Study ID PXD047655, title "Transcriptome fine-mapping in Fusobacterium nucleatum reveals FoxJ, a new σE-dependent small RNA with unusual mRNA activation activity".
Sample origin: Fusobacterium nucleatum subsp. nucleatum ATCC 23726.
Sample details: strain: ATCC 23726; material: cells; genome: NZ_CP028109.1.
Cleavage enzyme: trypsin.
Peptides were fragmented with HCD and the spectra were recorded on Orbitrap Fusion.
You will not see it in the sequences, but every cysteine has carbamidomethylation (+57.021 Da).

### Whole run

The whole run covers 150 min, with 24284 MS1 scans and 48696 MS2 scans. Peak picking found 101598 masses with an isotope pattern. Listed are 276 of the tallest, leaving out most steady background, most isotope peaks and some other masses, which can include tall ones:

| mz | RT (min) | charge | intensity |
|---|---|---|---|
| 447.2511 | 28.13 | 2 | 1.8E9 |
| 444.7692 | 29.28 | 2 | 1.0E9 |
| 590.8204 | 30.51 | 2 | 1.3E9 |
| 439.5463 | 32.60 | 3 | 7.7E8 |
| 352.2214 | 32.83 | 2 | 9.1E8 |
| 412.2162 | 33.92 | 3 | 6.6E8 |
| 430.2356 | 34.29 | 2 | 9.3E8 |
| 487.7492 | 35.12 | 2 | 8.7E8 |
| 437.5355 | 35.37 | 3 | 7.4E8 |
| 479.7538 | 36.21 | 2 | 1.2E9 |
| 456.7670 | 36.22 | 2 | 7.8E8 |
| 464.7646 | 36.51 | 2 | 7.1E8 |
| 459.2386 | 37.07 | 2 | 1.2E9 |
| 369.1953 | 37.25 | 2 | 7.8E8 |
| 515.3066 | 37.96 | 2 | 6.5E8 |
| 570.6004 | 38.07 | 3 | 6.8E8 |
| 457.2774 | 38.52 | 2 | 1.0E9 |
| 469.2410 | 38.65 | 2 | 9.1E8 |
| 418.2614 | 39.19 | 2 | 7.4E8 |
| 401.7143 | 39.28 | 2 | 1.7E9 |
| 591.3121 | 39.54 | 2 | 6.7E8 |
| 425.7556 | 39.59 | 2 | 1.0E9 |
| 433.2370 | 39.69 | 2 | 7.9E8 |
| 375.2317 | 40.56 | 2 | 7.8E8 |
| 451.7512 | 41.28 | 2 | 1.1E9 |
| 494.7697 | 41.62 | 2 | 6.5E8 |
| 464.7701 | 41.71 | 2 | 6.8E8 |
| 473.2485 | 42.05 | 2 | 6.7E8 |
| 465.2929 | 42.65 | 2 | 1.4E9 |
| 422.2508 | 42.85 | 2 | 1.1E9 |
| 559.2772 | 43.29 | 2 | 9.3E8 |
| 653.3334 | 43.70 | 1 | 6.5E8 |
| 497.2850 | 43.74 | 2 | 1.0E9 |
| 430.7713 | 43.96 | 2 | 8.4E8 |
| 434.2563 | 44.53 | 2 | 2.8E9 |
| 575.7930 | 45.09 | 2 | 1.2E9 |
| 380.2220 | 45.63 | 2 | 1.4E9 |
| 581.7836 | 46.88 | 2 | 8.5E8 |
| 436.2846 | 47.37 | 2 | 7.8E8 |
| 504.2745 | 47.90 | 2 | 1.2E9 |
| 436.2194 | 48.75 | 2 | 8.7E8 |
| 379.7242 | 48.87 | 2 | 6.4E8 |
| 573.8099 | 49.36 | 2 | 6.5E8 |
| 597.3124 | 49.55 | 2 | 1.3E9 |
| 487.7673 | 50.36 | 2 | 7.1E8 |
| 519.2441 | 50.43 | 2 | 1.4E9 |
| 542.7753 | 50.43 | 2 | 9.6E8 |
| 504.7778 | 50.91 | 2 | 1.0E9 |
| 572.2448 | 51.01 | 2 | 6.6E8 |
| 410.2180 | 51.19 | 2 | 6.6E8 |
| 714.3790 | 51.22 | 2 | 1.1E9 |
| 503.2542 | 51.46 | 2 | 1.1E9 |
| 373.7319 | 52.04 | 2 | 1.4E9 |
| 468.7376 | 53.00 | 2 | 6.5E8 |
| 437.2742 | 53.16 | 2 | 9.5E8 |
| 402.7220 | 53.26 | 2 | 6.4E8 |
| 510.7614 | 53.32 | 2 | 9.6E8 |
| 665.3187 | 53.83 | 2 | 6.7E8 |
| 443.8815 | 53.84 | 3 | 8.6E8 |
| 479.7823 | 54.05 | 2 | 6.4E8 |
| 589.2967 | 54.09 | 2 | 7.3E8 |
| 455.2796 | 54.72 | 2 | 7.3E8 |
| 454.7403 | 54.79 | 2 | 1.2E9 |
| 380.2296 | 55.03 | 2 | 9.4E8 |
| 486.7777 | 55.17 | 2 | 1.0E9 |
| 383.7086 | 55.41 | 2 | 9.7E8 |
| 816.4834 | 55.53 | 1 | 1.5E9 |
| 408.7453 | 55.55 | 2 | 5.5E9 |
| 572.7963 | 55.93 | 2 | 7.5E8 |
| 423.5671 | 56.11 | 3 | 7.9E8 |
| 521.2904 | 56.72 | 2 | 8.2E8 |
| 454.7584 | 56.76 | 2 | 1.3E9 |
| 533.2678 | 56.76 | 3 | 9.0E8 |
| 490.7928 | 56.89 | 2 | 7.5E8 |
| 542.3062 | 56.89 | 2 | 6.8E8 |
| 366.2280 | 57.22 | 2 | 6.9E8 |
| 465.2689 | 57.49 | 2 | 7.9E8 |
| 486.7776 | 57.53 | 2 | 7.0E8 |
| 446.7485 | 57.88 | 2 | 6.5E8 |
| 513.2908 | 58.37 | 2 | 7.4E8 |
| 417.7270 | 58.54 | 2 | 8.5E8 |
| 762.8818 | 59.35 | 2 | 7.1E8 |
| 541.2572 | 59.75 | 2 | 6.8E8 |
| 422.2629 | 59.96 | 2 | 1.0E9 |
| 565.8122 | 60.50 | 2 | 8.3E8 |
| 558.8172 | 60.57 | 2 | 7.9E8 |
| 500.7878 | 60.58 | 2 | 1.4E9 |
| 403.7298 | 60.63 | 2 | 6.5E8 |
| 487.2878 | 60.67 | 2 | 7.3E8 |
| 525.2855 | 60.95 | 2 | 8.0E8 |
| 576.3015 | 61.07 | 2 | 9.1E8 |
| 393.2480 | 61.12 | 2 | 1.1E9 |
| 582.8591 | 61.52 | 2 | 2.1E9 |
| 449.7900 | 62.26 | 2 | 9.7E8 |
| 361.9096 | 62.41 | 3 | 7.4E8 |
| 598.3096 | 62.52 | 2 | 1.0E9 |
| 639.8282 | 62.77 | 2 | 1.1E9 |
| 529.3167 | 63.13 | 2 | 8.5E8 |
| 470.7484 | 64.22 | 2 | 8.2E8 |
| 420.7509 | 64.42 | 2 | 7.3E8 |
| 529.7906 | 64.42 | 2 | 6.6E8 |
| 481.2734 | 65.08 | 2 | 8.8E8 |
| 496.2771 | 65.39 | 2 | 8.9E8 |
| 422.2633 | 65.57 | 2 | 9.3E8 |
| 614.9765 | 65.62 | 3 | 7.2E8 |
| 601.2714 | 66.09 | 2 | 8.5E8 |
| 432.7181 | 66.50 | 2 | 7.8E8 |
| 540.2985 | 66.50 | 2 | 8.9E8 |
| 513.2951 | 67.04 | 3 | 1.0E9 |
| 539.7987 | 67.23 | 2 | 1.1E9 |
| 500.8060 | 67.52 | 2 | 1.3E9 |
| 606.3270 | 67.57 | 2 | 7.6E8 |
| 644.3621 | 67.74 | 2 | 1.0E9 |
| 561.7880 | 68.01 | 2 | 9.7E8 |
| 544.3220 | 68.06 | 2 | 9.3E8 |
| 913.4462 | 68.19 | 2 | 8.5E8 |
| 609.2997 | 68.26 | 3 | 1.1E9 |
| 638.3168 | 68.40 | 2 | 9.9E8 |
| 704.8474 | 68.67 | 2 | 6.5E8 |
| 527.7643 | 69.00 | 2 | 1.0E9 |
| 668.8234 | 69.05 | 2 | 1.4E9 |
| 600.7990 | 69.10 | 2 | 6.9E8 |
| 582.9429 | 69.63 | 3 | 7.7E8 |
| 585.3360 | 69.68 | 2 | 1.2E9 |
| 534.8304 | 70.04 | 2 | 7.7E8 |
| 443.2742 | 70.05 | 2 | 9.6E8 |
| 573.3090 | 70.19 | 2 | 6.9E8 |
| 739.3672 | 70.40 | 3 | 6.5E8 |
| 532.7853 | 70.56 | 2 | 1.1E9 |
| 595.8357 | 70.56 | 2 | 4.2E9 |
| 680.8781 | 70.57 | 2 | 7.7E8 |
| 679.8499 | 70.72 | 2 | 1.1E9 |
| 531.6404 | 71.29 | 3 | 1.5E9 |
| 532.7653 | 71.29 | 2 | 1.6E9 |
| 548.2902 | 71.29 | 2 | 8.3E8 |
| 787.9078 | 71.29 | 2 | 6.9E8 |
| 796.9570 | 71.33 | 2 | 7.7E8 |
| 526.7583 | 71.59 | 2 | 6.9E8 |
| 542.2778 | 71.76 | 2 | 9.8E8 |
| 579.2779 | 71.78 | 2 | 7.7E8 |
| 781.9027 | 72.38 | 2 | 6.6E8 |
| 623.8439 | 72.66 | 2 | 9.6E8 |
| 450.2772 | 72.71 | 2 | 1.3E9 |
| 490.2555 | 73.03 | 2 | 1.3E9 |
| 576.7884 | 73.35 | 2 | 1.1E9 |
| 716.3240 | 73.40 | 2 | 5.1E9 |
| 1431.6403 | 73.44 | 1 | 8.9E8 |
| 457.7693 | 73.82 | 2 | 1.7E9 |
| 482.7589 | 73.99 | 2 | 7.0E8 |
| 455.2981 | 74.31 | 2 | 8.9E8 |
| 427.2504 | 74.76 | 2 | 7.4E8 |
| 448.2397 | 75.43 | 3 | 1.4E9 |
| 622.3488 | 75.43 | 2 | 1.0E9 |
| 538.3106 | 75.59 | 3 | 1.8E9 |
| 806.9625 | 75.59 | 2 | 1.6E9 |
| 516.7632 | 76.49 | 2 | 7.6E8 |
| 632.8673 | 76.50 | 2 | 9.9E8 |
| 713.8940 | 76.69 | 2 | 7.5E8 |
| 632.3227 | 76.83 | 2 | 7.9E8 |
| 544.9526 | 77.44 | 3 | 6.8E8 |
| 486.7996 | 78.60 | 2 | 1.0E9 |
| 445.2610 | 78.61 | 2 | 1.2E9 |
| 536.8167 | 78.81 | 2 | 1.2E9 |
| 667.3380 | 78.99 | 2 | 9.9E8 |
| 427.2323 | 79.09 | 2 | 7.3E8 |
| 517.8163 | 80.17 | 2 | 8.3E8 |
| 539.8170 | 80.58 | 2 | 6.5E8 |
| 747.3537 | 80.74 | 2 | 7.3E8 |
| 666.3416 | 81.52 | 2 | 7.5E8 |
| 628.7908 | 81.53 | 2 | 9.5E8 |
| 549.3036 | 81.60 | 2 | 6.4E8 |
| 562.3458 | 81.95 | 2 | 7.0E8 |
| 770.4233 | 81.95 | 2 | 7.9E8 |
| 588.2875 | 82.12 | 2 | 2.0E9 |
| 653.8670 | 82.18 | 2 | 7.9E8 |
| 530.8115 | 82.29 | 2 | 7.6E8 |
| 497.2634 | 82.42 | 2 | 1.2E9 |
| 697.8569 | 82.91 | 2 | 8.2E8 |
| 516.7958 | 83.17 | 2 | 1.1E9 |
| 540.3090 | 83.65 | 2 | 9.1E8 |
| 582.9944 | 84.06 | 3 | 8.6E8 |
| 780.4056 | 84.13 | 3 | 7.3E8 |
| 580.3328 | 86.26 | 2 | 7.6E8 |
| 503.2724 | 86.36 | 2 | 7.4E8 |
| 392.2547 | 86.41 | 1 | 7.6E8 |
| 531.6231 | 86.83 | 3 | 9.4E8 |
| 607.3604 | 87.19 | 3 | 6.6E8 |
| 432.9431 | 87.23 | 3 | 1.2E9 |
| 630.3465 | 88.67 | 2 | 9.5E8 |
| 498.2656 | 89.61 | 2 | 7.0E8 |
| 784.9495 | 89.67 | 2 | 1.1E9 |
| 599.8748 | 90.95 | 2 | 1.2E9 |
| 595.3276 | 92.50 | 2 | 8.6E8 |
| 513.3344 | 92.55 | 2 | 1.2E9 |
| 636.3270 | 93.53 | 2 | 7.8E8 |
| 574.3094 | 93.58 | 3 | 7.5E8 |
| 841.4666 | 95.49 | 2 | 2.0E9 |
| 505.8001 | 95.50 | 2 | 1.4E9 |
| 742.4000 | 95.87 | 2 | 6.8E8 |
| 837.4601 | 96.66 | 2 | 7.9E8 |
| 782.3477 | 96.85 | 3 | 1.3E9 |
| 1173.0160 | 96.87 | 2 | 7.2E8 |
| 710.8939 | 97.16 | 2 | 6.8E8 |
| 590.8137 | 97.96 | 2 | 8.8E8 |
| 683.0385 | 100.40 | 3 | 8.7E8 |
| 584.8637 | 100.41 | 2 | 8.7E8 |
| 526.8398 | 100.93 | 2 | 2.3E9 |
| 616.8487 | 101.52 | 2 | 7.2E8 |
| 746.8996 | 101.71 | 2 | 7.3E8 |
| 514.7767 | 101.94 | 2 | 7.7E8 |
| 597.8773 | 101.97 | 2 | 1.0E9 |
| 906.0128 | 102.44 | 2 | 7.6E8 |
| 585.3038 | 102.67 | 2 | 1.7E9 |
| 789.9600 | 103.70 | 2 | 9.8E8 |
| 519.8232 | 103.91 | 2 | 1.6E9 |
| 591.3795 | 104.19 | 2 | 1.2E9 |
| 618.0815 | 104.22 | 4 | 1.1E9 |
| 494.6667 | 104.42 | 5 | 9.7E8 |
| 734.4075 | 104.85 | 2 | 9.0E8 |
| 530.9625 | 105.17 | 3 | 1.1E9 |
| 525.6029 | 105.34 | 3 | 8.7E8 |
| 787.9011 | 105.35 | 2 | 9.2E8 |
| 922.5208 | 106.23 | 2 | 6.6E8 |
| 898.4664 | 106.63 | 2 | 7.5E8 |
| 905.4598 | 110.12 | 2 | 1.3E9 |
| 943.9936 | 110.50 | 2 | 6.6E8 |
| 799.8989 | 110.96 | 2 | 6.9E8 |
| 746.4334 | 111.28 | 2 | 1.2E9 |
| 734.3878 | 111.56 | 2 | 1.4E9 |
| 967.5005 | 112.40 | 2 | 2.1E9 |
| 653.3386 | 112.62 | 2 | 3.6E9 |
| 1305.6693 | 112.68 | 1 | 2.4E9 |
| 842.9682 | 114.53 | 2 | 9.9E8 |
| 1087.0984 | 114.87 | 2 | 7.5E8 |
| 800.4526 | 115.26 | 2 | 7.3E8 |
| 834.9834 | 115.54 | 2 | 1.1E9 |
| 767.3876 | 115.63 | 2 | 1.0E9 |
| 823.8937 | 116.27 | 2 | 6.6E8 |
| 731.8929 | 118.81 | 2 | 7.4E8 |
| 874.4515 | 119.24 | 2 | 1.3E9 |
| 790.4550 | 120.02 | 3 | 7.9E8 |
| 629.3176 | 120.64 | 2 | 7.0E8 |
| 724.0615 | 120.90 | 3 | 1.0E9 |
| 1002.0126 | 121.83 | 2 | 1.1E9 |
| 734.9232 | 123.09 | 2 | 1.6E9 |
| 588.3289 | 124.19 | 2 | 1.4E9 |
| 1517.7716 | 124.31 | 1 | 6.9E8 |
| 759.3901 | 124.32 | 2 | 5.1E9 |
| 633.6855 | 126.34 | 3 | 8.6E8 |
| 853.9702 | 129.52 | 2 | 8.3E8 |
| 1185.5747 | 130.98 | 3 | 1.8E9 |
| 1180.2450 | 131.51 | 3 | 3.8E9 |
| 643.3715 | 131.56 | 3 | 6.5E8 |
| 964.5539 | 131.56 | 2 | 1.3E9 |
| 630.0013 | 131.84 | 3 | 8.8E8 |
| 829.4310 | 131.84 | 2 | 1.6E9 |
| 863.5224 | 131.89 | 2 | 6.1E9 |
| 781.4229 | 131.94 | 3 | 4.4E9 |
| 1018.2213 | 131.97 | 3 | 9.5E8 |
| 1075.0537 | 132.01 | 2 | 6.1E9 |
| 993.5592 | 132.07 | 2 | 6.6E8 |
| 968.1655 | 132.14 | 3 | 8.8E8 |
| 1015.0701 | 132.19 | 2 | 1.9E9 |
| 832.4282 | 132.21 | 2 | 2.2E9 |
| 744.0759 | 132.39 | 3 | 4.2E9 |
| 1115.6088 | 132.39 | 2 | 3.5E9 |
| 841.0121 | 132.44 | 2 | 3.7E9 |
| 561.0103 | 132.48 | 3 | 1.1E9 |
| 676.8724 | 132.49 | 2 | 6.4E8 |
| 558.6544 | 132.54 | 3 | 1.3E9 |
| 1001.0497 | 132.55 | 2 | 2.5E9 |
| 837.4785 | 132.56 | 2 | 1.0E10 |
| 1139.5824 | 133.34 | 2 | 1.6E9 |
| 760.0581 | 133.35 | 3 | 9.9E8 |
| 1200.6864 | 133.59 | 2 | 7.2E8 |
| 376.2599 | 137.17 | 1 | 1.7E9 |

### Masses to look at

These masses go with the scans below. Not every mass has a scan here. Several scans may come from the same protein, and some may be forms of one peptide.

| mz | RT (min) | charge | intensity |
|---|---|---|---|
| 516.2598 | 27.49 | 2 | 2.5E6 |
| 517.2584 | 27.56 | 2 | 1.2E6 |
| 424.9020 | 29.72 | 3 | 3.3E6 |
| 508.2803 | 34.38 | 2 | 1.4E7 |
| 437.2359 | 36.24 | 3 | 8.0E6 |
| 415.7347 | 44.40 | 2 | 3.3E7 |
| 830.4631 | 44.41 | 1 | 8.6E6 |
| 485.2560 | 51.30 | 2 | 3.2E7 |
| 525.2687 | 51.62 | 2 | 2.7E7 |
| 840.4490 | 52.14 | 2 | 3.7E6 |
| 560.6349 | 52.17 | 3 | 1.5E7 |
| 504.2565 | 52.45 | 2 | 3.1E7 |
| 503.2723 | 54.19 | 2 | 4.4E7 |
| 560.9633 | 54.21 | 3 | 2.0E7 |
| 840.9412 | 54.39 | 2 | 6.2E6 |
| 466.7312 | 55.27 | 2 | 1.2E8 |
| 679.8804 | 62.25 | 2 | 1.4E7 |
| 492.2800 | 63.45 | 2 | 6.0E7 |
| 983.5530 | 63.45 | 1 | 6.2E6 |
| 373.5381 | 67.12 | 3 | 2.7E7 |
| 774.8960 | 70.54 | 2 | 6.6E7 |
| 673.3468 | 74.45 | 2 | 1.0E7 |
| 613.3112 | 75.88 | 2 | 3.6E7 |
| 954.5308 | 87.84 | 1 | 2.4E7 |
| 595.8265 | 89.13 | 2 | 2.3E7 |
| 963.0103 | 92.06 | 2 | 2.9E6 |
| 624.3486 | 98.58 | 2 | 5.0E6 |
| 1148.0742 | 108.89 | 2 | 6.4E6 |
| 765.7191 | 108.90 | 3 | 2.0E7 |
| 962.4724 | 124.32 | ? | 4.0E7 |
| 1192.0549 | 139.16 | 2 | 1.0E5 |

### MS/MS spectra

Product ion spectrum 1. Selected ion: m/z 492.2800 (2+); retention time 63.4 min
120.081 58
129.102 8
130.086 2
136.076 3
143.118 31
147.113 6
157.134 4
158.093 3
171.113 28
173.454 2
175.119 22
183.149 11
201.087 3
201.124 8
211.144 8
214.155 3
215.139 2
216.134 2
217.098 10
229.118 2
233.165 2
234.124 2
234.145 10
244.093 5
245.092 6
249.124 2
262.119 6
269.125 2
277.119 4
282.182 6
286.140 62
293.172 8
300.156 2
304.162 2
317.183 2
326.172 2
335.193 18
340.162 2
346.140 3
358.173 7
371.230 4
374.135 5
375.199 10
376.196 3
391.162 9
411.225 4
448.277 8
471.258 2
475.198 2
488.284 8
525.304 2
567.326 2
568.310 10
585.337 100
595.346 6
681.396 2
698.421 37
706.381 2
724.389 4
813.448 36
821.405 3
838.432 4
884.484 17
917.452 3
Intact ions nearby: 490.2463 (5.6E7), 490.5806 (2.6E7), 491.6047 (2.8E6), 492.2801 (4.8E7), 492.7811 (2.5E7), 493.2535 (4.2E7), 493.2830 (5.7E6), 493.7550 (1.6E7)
Peak assignments:
mz,ion
175.119,y1
304.162,y2
375.199,y3
488.284,y4
585.337,y5
293.172,y5 2+
698.421,y6
813.448,y7
884.484,y8
171.113,b2
286.140,b3
158.093,y1-NH3
358.173,y3-NH3
471.258,y4-NH3
567.326,y5-H2O
568.310,y5-NH3
681.396,y6-NH3
143.118,a2
183.149,internal LP-CO
201.087,internal AE
201.124,internal DL-CO
211.144,internal LP
229.118,internal DL
282.182,internal PIA
300.156,internal ADL
326.172,internal DLP
411.225,internal PIAE
Likeliest peptide: VADLPIAER
Match confidence: 99%
Next best: none close
Source protein: Galactose/methyl galactoside import ATP-binding protein MglA (mglA, Q8REE1)
Further peaks fit a co-eluting peptide: FNEFITSK [z=2] - y1 147.113, y2 234.145, b2 262.119, y3 335.193, b3 391.162, y4 448.277, y5 595.346, y6 724.389, y7 838.432

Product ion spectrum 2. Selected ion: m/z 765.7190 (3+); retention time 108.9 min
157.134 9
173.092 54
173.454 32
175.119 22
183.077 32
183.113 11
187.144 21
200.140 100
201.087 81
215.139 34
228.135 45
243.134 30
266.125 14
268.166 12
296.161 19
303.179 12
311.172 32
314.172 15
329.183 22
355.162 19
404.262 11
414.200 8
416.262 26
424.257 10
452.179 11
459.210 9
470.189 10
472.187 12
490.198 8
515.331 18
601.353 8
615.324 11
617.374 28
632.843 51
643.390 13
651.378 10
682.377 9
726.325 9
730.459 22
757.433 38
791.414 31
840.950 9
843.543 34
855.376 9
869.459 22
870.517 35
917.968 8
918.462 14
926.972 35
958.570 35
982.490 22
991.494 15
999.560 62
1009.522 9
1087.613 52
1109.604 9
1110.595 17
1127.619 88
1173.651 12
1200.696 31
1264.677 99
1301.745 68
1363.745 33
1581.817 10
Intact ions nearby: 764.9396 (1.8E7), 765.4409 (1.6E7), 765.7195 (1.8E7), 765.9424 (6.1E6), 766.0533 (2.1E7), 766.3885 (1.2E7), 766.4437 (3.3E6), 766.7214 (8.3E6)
Peak assignments:
mz,ion
175.119,y1
303.179,y2
416.262,y3
515.331,y4
643.390,y5
757.433,y6
870.517,y7
999.560,y8
1127.619,y9
1264.677,y10
632.843,y10 2+
1363.745,y11
682.377,y11 2+
1581.817,y13
791.414,y13 2+
840.950,y14 2+
869.459,y15 2+
926.972,y16 2+
991.494,y17 2+
201.087,b2
314.172,b3
1109.604,y9-H2O
1110.595,y9-NH3
917.968,y16-H2O 2+
918.462,y16-NH3 2+
982.490,y17-H2O 2+
183.077,b2-H2O
296.161,b3-H2O
173.092,a2
200.140,internal LN-CO
215.139,internal LE-CO
228.135,internal LN
243.134,internal LE
266.125,internal HQ
Likeliest peptide: EALEN(+0.98)GVSMVHQELNQVLQR
Match confidence: 99%
Next best: none close
Source protein: Galactose/methyl galactoside import ATP-binding protein MglA (mglA, Q8REE1)

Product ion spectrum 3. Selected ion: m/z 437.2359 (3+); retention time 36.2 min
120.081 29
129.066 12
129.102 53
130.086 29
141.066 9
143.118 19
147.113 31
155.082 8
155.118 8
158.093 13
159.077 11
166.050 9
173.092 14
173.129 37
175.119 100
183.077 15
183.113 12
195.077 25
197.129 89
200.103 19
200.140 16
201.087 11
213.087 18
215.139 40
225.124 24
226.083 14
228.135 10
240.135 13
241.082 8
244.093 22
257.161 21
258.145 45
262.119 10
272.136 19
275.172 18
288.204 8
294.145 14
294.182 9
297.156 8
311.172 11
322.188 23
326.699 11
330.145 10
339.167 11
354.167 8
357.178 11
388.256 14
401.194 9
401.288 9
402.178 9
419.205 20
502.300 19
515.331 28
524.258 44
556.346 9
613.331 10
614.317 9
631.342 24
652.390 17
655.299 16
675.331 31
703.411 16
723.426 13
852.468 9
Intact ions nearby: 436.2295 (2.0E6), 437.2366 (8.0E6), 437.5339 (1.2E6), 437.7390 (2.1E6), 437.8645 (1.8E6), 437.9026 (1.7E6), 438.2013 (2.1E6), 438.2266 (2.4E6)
Peak assignments:
mz,ion
175.119,y1
288.204,y2
401.288,y3
515.331,y4
652.390,y5
326.699,y5 2+
723.426,y6
852.468,y7
200.140,b2
158.093,y1-NH3
183.113,b2-NH3
311.172,b3-H2O
Likeliest peptide: KAEEEAHNLIR
Match confidence: 99%
Next best: none close
Source protein: ATP synthase subunit b (atpF, Q8RGD8)

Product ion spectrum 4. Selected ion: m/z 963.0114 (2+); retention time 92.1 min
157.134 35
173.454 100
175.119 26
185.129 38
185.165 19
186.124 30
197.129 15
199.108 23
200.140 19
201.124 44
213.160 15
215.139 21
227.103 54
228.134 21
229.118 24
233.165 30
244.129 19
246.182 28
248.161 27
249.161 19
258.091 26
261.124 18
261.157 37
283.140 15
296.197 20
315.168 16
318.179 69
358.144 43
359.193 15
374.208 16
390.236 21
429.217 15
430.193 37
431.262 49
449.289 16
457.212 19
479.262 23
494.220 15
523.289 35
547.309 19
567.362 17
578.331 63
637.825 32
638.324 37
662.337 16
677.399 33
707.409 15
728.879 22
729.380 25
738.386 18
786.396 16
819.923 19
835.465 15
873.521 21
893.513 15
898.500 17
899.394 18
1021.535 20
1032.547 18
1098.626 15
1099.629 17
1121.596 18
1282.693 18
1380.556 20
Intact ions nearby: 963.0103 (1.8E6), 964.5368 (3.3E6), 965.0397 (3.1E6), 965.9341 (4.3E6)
Peak assignments: nothing assigned
Likeliest peptide: none found

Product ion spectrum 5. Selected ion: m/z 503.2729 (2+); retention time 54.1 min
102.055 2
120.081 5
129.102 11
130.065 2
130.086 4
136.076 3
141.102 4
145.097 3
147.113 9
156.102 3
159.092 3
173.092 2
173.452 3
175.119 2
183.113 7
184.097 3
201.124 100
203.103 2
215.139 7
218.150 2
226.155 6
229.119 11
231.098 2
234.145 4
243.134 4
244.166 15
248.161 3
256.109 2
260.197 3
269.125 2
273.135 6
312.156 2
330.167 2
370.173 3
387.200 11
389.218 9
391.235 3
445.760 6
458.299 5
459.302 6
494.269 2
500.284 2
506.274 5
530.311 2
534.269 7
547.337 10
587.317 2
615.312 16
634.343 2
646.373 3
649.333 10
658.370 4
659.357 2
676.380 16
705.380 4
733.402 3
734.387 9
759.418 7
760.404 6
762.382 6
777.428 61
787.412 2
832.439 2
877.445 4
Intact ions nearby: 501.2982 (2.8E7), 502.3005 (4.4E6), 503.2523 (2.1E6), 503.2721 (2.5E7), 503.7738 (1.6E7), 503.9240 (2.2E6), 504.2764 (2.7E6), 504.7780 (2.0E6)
Peak assignments:
mz,ion
147.113,y1
244.166,y2
391.235,y3
547.337,y4
676.380,y5
777.428,y6
389.218,y6 2+
445.760,y7 2+
229.119,b2
330.167,b3
615.312,b5
762.382,b6
129.102,y1-H2O
130.086,y1-NH3
226.155,y2-H2O
530.311,y4-NH3
658.370,y5-H2O
659.357,y5-NH3
759.418,y6-H2O
760.404,y6-NH3
312.156,b3-H2O
201.124,a2
587.317,a5
734.387,a6
494.269,parent-H2O 2+
203.103,internal TE-CO
215.139,internal LT
231.098,internal TE
387.200,internal TER
500.284,internal LTER
534.269,internal TERF
102.055,E immonium
120.081,F immonium
Likeliest peptide: DLTERFPK
Match confidence: 99%
Next best: none close
Source protein: Galactose/methyl galactoside import ATP-binding protein MglA (mglA, Q8REE1)

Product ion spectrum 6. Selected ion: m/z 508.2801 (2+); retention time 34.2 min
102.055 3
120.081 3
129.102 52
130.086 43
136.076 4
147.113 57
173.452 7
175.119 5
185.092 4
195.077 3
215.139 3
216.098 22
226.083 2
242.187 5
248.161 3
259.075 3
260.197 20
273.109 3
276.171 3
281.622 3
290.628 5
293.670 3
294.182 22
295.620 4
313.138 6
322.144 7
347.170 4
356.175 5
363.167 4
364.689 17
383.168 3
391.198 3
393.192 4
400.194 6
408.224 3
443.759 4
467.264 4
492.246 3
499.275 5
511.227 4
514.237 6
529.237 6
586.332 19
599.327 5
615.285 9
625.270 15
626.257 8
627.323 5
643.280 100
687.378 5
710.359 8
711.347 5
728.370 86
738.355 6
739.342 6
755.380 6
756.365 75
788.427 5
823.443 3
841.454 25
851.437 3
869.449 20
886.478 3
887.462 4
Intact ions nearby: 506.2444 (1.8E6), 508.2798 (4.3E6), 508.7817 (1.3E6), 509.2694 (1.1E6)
Peak assignments:
mz,ion
147.113,y1
260.197,y2
443.759,y7 2+
400.194,b3
529.237,b4
643.280,b5
322.144,b5 2+
756.365,b6
869.449,b7
129.102,y1-H2O
130.086,y1-NH3
242.187,y2-H2O
226.083,b2-H2O
383.168,b3-NH3
511.227,b4-H2O
625.270,b5-H2O
626.257,b5-NH3
313.138,b5-H2O 2+
738.355,b6-H2O
739.342,b6-NH3
851.437,b7-H2O
102.055,a1
216.098,a2
615.285,a5
728.370,a6
841.454,a7
499.275,parent-H2O 2+
514.237,internal NREN
Likeliest peptide: ENRENILK
Match confidence: 98%
Next best: none close
Source protein: ATP synthase subunit b (atpF, Q8RGD8)

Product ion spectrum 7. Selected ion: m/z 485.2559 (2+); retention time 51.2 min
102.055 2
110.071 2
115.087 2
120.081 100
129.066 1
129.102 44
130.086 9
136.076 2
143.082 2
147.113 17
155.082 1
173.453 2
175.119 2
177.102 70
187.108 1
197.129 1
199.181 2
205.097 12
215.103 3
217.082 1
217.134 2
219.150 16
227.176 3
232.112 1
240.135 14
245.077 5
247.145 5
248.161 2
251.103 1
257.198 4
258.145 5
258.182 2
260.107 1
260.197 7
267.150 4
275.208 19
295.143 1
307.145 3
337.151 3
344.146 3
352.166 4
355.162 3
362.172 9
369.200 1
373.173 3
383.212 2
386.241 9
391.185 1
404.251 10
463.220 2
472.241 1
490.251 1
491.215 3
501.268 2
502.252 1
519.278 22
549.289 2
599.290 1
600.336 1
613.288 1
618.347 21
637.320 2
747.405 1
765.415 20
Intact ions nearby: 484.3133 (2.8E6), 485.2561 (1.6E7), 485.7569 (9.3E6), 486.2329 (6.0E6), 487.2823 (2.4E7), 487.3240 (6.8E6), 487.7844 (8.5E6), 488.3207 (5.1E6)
Peak assignments:
mz,ion
147.113,y1
275.208,y2
404.251,y3
519.278,y4
618.347,y5
765.415,y6
383.212,y6 2+
205.097,b2
352.166,b3
129.102,y1-H2O
130.086,y1-NH3
257.198,y2-H2O
258.182,y2-NH3
386.241,y3-H2O
501.268,y4-H2O
502.252,y4-NH3
600.336,y5-H2O
747.405,y6-H2O
177.102,a2
187.108,internal VD-CO
215.103,internal VD
217.082,internal DE-CO
219.150,internal FV-CO
240.135,internal EK-H2O
245.077,internal DE
247.145,internal FV
258.145,internal EK
267.150,internal FF-CO
295.143,internal FF
344.146,internal VDE
355.162,internal DEK-H2O
362.172,internal FVD
373.173,internal DEK
472.241,internal VDEK
491.215,internal FVDE
102.055,E immonium
120.081,F immonium
Likeliest peptide: GFFVDEKK
Match confidence: 99%
Next best: none close
Source protein: Galactose/methyl galactoside import ATP-binding protein MglA (mglA, Q8REE1)

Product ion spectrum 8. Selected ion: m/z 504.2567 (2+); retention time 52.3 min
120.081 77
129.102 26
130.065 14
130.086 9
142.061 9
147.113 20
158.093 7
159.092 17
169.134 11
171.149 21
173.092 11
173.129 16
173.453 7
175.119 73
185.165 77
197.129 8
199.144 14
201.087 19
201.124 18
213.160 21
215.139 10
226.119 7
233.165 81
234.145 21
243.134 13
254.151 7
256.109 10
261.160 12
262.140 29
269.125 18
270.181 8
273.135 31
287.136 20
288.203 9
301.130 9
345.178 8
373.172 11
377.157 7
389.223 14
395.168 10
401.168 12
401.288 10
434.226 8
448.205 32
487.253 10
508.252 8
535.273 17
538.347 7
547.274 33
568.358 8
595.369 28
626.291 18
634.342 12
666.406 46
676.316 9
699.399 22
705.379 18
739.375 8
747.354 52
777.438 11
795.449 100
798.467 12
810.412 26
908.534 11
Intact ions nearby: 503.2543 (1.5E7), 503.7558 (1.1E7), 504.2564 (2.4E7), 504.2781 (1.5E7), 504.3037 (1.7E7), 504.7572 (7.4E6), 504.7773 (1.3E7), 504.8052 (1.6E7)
Peak assignments:
mz,ion
147.113,y1
262.140,y2
448.205,y4
547.274,y5
676.316,y6
747.354,y7
261.160,b2
129.102,y1-H2O
130.086,y1-NH3
373.172,y3-H2O
233.165,a2
401.168,internal VGED
120.081,F immonium
Likeliest peptide: FIAEVGEDK
Match confidence: 99%
Next best: none close
Source protein: ATP synthase subunit b (atpF, Q8RGD8)
Further peaks fit a co-eluting peptide: VIEAGHILR [z=2] - y1 175.119, b2 213.160, y2 288.203, y3 401.288, y4 538.347, y5 595.369, y6 666.406, y7 795.449, y8 908.534

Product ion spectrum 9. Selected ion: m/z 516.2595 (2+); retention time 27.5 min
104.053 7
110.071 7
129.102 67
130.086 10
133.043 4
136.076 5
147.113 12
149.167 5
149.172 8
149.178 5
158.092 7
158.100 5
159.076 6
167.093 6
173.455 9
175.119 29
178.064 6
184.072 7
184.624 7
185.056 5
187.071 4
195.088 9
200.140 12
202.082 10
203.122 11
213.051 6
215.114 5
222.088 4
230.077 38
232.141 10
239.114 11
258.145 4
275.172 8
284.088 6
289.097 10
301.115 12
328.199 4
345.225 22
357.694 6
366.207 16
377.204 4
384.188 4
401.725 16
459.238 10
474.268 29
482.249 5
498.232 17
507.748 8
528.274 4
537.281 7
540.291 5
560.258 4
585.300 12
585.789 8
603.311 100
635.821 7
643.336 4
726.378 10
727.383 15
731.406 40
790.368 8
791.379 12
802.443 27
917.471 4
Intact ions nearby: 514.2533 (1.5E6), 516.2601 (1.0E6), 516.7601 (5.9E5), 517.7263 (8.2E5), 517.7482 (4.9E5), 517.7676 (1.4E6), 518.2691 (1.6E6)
Peak assignments:
mz,ion
175.119,y1
232.141,y2
345.225,y3
474.268,y4
603.311,y5
731.406,y6
366.207,y6 2+
802.443,y7
401.725,y7 2+
917.471,y8
459.238,y8 2+
230.077,b2
301.115,b3
158.092,y1-NH3
215.114,y2-NH3
328.199,y3-NH3
585.300,y5-H2O
357.694,y6-NH3 2+
213.051,b2-NH3
284.088,b3-NH3
202.082,a2
507.748,parent-NH3 2+
159.076,internal DA-CO
187.071,internal DA
200.140,internal AK
258.145,internal KE
Likeliest peptide: NDAKEELGR
Match confidence: 99%
Next best: none close
Source protein: ATP synthase subunit b (atpF, Q8RGD8)

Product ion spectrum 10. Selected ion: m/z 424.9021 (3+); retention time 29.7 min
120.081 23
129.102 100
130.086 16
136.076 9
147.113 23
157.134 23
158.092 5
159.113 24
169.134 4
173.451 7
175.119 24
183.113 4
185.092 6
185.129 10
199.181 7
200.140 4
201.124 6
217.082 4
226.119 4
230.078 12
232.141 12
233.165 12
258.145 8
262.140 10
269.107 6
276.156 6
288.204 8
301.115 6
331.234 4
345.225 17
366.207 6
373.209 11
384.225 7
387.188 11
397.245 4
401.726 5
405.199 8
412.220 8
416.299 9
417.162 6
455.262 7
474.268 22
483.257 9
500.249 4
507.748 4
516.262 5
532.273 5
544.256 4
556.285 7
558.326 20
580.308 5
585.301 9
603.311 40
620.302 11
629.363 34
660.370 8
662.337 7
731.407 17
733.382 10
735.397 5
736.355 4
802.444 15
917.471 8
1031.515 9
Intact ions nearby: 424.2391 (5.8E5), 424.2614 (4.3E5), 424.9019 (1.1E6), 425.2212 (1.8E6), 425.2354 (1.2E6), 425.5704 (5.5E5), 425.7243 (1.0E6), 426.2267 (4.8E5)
Compared with scan 9, the neutral mass is about 241.18 Da heavier. Shared peaks include that scan's y3, y4, y5, y6, y6 2+, y7, y7 2+ and y8.
Peak assignments:
mz,ion
175.119,y1
232.141,y2
345.225,y3
474.268,y4
603.311,y5
731.407,y6
366.207,y6 2+
802.444,y7
401.726,y7 2+
917.471,y8
1031.515,y9
516.262,y9 2+
580.308,y10 2+
158.092,y1-NH3
585.301,y5-H2O
507.748,y9-NH3 2+
301.115,internal NDA
387.188,internal KEE
Likeliest peptide: IKNDAKEELGR
Match confidence: 99%
Next best: none close
Source protein: ATP synthase subunit b (atpF, Q8RGD8)

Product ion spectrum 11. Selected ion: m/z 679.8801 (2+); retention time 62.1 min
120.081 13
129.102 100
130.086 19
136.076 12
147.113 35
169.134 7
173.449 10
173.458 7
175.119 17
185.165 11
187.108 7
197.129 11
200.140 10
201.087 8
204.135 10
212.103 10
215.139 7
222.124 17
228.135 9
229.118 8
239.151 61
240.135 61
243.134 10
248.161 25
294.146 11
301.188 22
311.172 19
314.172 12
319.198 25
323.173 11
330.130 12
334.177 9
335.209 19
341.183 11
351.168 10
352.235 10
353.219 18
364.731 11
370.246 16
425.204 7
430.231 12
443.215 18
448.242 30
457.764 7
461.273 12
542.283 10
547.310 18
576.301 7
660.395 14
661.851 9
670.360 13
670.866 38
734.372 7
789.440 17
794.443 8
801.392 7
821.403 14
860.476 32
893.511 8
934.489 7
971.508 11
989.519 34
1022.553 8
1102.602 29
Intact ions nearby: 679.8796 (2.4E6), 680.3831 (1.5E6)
Peak assignments:
mz,ion
147.113,y1
248.161,y2
319.198,y3
448.242,y4
547.310,y5
660.395,y6
789.440,y7
860.476,y8
989.519,y9
1102.602,y10
370.246,b3
129.102,y1-H2O
130.086,y1-NH3
301.188,y3-H2O
430.231,y4-H2O
971.508,y9-H2O
239.151,b2-H2O
240.135,b2-NH3
352.235,b3-H2O
353.219,b3-NH3
341.183,b6-H2O 2+
794.443,b7-H2O
893.511,b8-H2O
1022.553,b9-H2O
201.087,internal EA
215.139,internal IE-CO
229.118,internal VE
243.134,internal IE
314.172,internal IEA
330.130,internal EAE
443.215,internal IEAE
Likeliest peptide: QKIEAELVEATK
Match confidence: 99%
Next best: none close
Source protein: ATP synthase subunit b (atpF, Q8RGD8)

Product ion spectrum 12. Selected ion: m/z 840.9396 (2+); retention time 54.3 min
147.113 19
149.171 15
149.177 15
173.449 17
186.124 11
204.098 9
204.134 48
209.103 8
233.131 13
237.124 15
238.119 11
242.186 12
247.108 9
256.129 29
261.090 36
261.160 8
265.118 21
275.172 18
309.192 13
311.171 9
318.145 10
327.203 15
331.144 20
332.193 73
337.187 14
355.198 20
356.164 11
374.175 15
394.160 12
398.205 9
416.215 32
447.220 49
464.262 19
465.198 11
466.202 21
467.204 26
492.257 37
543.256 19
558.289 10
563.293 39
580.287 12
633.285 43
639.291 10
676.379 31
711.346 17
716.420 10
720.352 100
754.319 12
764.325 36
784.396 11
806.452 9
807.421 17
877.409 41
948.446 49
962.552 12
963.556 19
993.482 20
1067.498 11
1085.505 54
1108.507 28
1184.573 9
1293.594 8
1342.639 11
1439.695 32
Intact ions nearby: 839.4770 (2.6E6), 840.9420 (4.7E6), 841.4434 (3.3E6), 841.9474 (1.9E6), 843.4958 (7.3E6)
Peak assignments:
mz,ion
147.113,y1
204.134,y2
275.172,y3
332.193,y4
447.220,y5
633.285,y7
764.325,y8
877.409,y9
948.446,y10
1085.505,y11
543.256,y11 2+
1184.573,y12
1342.639,y14
1439.695,y15
720.352,y15 2+
784.396,y16 2+
242.186,b2
186.124,y2-H2O
1067.498,y11-H2O
711.346,y15-H2O 2+
209.103,internal HA
238.119,internal PGT-H2O
256.129,internal PGT
355.198,internal PGTV
492.257,internal PGTVH
563.293,internal PGTVHA
Likeliest peptide: LKPGTVHALMGEN(+0.98)GAGK
Match confidence: 99%
Next best: none close
Source protein: Galactose/methyl galactoside import ATP-binding protein MglA (mglA, Q8REE1)

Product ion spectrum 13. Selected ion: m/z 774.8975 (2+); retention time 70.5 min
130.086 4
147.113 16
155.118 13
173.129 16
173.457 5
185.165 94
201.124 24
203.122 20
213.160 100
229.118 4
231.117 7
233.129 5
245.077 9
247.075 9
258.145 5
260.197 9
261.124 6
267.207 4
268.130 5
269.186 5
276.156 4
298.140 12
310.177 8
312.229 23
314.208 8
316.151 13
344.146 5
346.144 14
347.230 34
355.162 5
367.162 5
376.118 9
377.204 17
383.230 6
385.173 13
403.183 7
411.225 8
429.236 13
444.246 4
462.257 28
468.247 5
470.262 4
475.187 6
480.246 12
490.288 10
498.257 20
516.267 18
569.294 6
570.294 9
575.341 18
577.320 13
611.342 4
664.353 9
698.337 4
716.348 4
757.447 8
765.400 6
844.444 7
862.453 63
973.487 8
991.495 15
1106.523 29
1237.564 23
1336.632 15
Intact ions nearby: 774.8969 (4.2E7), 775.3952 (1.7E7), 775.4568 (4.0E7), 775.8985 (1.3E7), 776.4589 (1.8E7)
Peak assignments:
mz,ion
147.113,y1
276.156,y2
377.204,y3
490.288,y4
577.320,y5
664.353,y6
765.400,y7
862.453,y8
991.495,y9
1106.523,y10
1237.564,y11
1336.632,y12
213.160,b2
312.229,b3
130.086,y1-NH3
258.145,y2-H2O
844.444,y8-H2O
973.487,y9-H2O
185.165,a2
173.129,internal SL-CO
201.124,internal SL
203.122,internal VM-CO
231.117,internal VM
245.077,internal DE
247.075,internal MD
346.144,internal VMD
376.118,internal MDE
475.187,internal VMDE
Likeliest peptide: VIVMDEPTSSLTEK
Match confidence: 99%
Next best: none close
Source protein: Galactose/methyl galactoside import ATP-binding protein MglA (mglA, Q8REE1)

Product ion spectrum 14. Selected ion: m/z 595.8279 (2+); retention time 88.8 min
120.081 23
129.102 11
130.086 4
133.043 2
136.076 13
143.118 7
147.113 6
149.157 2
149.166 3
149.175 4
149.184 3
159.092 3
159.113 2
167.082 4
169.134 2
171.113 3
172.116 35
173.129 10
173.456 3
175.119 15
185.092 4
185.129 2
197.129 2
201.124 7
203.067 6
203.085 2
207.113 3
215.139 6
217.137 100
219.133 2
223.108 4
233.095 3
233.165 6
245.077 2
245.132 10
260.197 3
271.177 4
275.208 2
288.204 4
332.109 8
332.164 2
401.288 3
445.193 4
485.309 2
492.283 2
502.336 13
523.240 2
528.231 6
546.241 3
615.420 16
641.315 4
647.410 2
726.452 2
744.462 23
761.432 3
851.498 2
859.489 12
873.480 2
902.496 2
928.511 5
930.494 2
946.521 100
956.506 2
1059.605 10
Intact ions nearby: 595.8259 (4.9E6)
Peak assignments:
mz,ion
175.119,y1
288.204,y2
401.288,y3
502.336,y4
615.420,y5
744.462,y6
859.489,y7
946.521,y8
1059.605,y9
245.132,b2
332.164,b3
271.177,y2-NH3
485.309,y4-NH3
726.452,y6-H2O
928.511,y8-H2O
217.137,a2
173.129,internal IS-CO
197.129,internal IT-H2O
201.124,internal IS
203.067,internal SD
215.139,internal IT
245.077,internal DE
332.109,internal SDE
445.193,internal ISDE
Likeliest peptide: MISDEITILR
Match confidence: 99%
Next best: none close
Source protein: Galactose/methyl galactoside import ATP-binding protein MglA (mglA, Q8REE1)

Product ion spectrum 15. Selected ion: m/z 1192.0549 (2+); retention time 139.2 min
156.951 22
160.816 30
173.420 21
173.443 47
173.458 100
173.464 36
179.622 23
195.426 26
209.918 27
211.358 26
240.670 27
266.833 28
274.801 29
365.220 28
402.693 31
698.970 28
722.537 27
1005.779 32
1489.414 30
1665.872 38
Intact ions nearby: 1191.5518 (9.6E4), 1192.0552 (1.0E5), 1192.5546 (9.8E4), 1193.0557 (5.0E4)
Peak assignments: nothing assigned
Likeliest peptide: no peptide assigned

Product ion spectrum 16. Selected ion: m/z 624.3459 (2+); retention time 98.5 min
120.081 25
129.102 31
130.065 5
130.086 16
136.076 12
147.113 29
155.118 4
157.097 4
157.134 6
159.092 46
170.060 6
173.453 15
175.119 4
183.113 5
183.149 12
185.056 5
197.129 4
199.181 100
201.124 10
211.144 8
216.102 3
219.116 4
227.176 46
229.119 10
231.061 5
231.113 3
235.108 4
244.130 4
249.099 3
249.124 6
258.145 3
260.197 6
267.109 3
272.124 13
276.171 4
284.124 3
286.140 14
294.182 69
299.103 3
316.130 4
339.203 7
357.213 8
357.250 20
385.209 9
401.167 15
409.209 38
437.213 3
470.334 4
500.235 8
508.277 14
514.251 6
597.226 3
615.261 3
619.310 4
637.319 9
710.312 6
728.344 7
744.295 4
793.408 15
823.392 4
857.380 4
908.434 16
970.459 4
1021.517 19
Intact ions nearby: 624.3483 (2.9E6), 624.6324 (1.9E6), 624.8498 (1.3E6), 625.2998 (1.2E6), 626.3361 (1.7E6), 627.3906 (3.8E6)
Peak assignments:
mz,ion
147.113,y1
294.182,y2
409.209,y3
508.277,y4
637.319,y5
793.408,y7
908.434,y8
1021.517,y9
227.176,b2
129.102,y1-H2O
130.086,y1-NH3
276.171,y2-H2O
619.310,y5-H2O
199.181,a2
157.097,internal GV
201.124,internal LD-CO
229.119,internal LD
272.124,internal DGV
286.140,internal LDG
385.209,internal LDGV
401.167,internal DGVE
120.081,F immonium
Likeliest peptide: ILLDGVEVN(+0.98)FK
Match confidence: 99%
Next best: none close
Source protein: Galactose/methyl galactoside import ATP-binding protein MglA (mglA, Q8REE1)

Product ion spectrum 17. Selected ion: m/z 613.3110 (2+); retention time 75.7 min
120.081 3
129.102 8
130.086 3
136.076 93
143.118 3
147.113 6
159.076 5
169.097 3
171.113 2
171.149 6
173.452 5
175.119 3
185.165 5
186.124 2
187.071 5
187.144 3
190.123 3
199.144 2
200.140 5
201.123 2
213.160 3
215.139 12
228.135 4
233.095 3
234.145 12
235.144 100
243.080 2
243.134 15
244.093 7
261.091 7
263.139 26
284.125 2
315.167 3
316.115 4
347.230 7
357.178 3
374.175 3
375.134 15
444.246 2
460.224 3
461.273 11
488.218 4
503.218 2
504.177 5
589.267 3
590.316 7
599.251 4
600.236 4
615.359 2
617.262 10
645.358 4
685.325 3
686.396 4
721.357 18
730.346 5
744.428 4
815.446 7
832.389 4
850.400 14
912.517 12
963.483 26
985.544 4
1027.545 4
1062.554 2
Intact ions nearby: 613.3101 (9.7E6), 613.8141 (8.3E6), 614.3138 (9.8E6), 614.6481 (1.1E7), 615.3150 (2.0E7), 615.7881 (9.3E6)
Peak assignments:
mz,ion
147.113,y1
234.145,y2
347.230,y3
461.273,y4
590.316,y5
721.357,y6
850.400,y7
963.483,y8
1062.554,y9
263.139,b2
129.102,y1-H2O
130.086,y1-NH3
444.246,y4-NH3
832.389,y7-H2O
235.144,a2
185.165,internal VL-CO
200.140,internal NI-CO
201.123,internal IS
213.160,internal VL
215.139,internal LE-CO
228.135,internal NI
233.095,internal EM-CO
243.080,internal EM-H2O
243.134,internal LE
244.093,internal EN
261.091,internal EM
315.167,internal NIS
357.178,internal ENI
374.175,internal LEM
375.134,internal MEN
488.218,internal MENI
503.218,internal LEME
504.177,internal EMEN
136.076,Y immonium
Likeliest peptide: YVLEMENISK
Match confidence: 99%
Next best: none close
Source protein: Galactose/methyl galactoside import ATP-binding protein MglA (mglA, Q8REE1)
Further peaks fit a co-eluting peptide: VVDPAVEIVER [z=2] - y1 175.119, b2 199.144, y5 645.358, y6 744.428, y8 912.517, y9 1027.545

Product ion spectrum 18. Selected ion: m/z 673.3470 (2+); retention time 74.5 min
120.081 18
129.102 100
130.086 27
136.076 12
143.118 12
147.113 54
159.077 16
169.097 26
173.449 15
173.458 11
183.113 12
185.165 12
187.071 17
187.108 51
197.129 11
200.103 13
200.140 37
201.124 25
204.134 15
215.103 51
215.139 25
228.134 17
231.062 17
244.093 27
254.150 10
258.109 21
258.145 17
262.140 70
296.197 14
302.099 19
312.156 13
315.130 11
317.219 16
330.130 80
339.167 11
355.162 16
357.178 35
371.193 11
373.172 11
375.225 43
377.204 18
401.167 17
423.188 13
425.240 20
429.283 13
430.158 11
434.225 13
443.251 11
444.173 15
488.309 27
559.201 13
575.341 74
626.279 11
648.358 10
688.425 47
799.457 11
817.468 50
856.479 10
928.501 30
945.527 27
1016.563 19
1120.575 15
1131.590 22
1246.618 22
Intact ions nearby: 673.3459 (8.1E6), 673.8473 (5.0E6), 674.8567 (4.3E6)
Peak assignments:
mz,ion
147.113,y1
262.140,y2
375.225,y3
488.309,y4
575.341,y5
688.425,y6
817.468,y7
945.527,y8
1016.563,y9
1131.590,y10
1246.618,y11
215.103,b2
330.130,b3
401.167,b4
129.102,y1-H2O
130.086,y1-NH3
799.457,y7-H2O
928.501,y8-NH3
187.108,a2
373.172,a4
159.077,internal DA-CO
183.113,internal IS-H2O
187.071,internal DA
200.103,internal AQ
201.124,internal IS
231.062,internal DD
258.109,internal QE
302.099,internal DDA
315.130,internal DAQ
371.193,internal QEI
430.158,internal DDAQ
443.251,internal EISL
444.173,internal DAQE
Likeliest peptide: VDDAQEISLIDK
Match confidence: 99%
Next best: none close
Source protein: ATP synthase subunit b (atpF, Q8RGD8)

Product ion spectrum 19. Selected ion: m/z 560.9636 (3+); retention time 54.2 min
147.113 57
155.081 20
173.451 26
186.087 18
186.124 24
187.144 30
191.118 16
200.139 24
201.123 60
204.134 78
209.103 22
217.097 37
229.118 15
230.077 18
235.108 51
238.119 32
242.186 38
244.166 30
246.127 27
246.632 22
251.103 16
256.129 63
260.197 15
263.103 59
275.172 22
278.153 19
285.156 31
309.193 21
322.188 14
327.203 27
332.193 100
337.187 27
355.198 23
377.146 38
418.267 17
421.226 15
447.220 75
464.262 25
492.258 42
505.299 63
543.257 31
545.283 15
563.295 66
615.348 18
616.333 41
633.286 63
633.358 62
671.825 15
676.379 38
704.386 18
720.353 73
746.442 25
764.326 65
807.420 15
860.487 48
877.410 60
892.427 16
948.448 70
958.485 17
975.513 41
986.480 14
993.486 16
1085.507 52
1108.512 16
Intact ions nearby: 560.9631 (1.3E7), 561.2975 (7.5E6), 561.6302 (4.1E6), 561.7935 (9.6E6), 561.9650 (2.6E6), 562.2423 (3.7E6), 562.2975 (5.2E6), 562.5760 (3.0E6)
Same neutral mass as scan 12, in a different charge state and at about the same time. The peaks in common include that scan's y5, y7, y8, y9, y10, y11, y11 2+ and y15 2+.
Peak assignments:
mz,ion
147.113,y1
204.134,y2
275.172,y3
332.193,y4
447.220,y5
633.286,y7
764.326,y8
877.410,y9
948.448,y10
1085.507,y11
543.257,y11 2+
671.825,y14 2+
720.353,y15 2+
242.186,b2
186.124,y2-H2O
186.087,internal GAG
238.119,internal PGT-H2O
256.129,internal PGT
322.188,internal HAL
355.198,internal PGTV
492.258,internal PGTVH
563.295,internal PGTVHA
Likeliest peptide: LKPGTVHALMGEN(+0.98)GAGK
Match confidence: 99%
Next best: none close
Source protein: Galactose/methyl galactoside import ATP-binding protein MglA (mglA, Q8REE1)

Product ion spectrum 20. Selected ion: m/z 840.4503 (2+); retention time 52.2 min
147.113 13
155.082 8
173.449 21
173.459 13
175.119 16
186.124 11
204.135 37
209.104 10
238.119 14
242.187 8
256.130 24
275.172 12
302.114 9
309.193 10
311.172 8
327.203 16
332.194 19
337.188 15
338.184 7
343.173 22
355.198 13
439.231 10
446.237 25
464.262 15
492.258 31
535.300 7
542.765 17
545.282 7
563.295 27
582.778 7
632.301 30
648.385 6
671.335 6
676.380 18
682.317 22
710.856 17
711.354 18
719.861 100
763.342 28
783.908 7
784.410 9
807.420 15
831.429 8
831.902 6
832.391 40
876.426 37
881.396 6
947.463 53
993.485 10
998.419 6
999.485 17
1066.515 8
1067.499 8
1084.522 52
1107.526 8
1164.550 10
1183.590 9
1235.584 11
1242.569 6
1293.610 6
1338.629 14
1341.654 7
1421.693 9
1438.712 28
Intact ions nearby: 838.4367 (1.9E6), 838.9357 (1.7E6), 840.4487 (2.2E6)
Compared with scan 12, the neutral mass is about 0.98 Da lighter. Shared peaks include that scan's b2, y1, y2, y3 and y4. Shifted by that mass: scan 12's y5 to 446.237, y7 to 632.301, y8 to 763.342, y9 to 876.426, y10 to 947.463.
Peak assignments:
mz,ion
147.113,y1
204.135,y2
275.172,y3
332.194,y4
446.237,y5
632.301,y7
763.342,y8
876.426,y9
947.463,y10
1084.522,y11
542.765,y11 2+
1183.590,y12
1341.654,y14
671.335,y14 2+
1438.712,y15
719.861,y15 2+
783.908,y16 2+
242.187,b2
186.124,y2-H2O
1066.515,y11-H2O
1067.499,y11-NH3
1421.693,y15-NH3
710.856,y15-H2O 2+
711.354,y15-NH3 2+
155.082,internal PG
209.104,internal HA
238.119,internal PGT-H2O
256.130,internal PGT
355.198,internal PGTV
492.258,internal PGTVH
563.295,internal PGTVHA
784.410,y16 2+ 13C
Likeliest peptide: LKPGTVHALMGENGAGK
Match confidence: 99%
Next best: none close
Source protein: Galactose/methyl galactoside import ATP-binding protein MglA (mglA, Q8REE1)
Further peaks fit a co-eluting peptide: RADLNLSNDNETYR [z=2] - y1 175.119, y2 338.184, b3 343.173, y3 439.231, y5 682.317, y8 998.419, b9 999.485, b11 1242.569, y11 1338.629

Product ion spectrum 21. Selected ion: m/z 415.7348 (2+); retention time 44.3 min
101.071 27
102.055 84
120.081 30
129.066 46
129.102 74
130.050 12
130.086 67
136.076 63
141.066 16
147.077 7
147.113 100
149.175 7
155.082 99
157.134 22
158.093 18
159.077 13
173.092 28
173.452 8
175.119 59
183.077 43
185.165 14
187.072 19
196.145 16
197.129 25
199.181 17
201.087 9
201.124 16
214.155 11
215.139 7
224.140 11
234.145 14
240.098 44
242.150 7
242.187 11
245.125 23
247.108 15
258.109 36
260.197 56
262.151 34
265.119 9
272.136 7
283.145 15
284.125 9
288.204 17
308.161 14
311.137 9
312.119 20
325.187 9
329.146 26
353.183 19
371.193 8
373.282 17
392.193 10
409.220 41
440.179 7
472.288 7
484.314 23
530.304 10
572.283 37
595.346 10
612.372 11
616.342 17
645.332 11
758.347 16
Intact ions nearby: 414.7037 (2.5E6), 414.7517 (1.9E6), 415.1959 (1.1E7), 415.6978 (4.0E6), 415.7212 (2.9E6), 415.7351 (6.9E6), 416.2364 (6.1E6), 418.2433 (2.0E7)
Peak assignments:
mz,ion
147.113,y1
260.197,y2
373.282,y3
201.087,b2
129.102,y1-H2O
130.086,y1-NH3
242.187,y2-H2O
484.314,y4-NH3
612.372,y5-H2O
183.077,b2-H2O
312.119,b3-H2O
440.179,b4-H2O
102.055,a1
173.092,a2
311.137,internal AEQ-H2O
329.146,internal AEQ
353.183,internal EQL-H2O
371.193,internal EQL
101.071,Q immonium
Likeliest peptide: EAEQLLK
Match confidence: 95%
Next best: none close
Source protein: ATP synthase subunit b (atpF, Q8RGD8)
Further peaks fit a co-eluting peptide: AGEYFSR [z=2] - b2 129.066, y1 175.119, b3 258.109, y2 262.151, y3 409.220, y4 572.283, y6 758.347

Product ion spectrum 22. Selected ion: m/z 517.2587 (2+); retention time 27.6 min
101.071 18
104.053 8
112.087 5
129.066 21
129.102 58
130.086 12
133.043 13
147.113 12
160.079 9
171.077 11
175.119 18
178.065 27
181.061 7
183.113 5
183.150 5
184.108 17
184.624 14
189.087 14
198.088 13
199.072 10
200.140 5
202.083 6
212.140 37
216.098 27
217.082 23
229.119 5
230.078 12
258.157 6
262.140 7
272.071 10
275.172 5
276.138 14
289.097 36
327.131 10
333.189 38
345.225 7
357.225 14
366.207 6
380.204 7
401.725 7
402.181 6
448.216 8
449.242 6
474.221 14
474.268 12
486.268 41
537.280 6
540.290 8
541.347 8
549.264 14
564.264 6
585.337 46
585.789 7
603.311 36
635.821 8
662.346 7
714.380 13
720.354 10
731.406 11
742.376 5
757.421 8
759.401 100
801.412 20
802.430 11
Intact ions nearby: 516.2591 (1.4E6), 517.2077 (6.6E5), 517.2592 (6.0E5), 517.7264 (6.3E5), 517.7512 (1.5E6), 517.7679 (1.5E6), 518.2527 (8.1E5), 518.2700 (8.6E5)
Peak assignments:
mz,ion
175.119,y1
345.225,y3
474.268,y4
603.311,y5
731.406,y6
366.207,y6 2+
401.725,y7 2+
230.078,b2
714.380,y6-NH3
202.083,a2
112.087,R-NH3 immonium
Likeliest peptide: NDAKEELGR picked at isotope +2
Match confidence: 90%
Next best: none close
Source protein: ATP synthase subunit b (atpF, Q8RGD8)

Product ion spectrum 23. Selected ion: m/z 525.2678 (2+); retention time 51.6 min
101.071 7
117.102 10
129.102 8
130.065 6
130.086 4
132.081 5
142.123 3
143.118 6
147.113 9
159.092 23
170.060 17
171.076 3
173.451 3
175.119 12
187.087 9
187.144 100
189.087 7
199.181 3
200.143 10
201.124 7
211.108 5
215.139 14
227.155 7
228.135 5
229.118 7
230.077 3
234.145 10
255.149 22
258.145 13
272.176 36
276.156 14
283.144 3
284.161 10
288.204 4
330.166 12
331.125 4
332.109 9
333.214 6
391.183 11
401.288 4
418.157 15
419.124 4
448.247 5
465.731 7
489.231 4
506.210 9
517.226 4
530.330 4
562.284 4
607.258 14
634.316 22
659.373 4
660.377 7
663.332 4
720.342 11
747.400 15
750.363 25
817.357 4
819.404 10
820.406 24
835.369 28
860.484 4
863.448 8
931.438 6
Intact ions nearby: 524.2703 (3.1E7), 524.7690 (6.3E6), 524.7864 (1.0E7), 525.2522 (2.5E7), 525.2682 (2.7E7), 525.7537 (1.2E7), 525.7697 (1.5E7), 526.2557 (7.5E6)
Peak assignments:
mz,ion
147.113,y1
234.145,y2
333.214,y3
562.284,y5
663.332,y6
750.363,y7
863.448,y8
129.102,y1-H2O
130.086,y1-NH3
272.176,a2
159.092,W immonium
Likeliest peptide: WISTNDVSK
Match confidence: 99%
Next best: none close
Source protein: Galactose/methyl galactoside import ATP-binding protein MglA (mglA, Q8REE1)
Further peaks fit a co-eluting peptide: TLDLTDDEK [z=2] - b2 215.139, y2 276.156, b3 330.166, y3 391.183, y4 506.210, y5 607.258, y6 720.342, y7 835.369

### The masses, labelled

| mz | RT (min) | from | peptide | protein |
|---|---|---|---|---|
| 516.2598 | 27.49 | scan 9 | NDAKEELGR | atpF |
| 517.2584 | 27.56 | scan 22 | NDAKEELGR picked at isotope +2 | atpF |
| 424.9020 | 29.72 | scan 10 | IKNDAKEELGR | atpF |
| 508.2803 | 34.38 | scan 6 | ENRENILK | atpF |
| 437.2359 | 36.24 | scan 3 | KAEEEAHNLIR | atpF |
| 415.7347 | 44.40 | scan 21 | EAEQLLK | atpF |
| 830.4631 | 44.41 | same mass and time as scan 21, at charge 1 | EAEQLLK | atpF |
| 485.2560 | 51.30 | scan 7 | GFFVDEKK | mglA |
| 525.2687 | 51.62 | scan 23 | WISTNDVSK | mglA |
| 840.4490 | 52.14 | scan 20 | LKPGTVHALMGENGAGK | mglA |
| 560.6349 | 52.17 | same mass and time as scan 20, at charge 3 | LKPGTVHALMGENGAGK | mglA |
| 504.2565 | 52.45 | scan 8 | FIAEVGEDK | atpF |
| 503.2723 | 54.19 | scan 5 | DLTERFPK | mglA |
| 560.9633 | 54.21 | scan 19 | LKPGTVHALMGEN(+0.98)GAGK | mglA |
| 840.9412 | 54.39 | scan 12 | LKPGTVHALMGEN(+0.98)GAGK | mglA |
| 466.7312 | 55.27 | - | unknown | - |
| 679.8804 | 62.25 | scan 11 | QKIEAELVEATK | atpF |
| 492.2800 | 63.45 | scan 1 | VADLPIAER | mglA |
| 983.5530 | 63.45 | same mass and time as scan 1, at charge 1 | VADLPIAER | mglA |
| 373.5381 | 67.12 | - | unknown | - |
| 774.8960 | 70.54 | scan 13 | VIVMDEPTSSLTEK | mglA |
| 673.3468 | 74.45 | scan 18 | VDDAQEISLIDK | atpF |
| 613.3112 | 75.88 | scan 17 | YVLEMENISK | mglA |
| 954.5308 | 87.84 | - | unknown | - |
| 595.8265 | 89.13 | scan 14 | MISDEITILR | mglA |
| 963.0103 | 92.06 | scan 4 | unknown | - |
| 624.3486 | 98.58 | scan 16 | ILLDGVEVN(+0.98)FK | mglA |
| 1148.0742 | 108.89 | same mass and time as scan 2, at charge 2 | EALEN(+0.98)GVSMVHQELNQVLQR | mglA |
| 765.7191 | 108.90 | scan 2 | EALEN(+0.98)GVSMVHQELNQVLQR | mglA |
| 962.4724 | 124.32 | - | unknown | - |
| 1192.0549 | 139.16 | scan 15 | unknown | - |

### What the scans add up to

- Scans 1, 2, 5, 7, 12, 13, 14, 16, 17, 19, 20 and 23: 10 peptides of Galactose/methyl galactoside import ATP-binding protein MglA (mglA, Q8REE1). These scans cover residues 6-15, 30-46, 64-74, 78-97, 112-119, 141-149, 164-177, 208-217, 221-229 and 243-250 of its 500 residues.
- Scans 3, 6, 8, 9, 10, 11, 18, 21 and 22: 8 peptides of ATP synthase subunit b (atpF, Q8RGD8). These scans cover residues 41-52, 56-62, 85-95, 99-106, 115-125 and 143-163 of its 163 residues.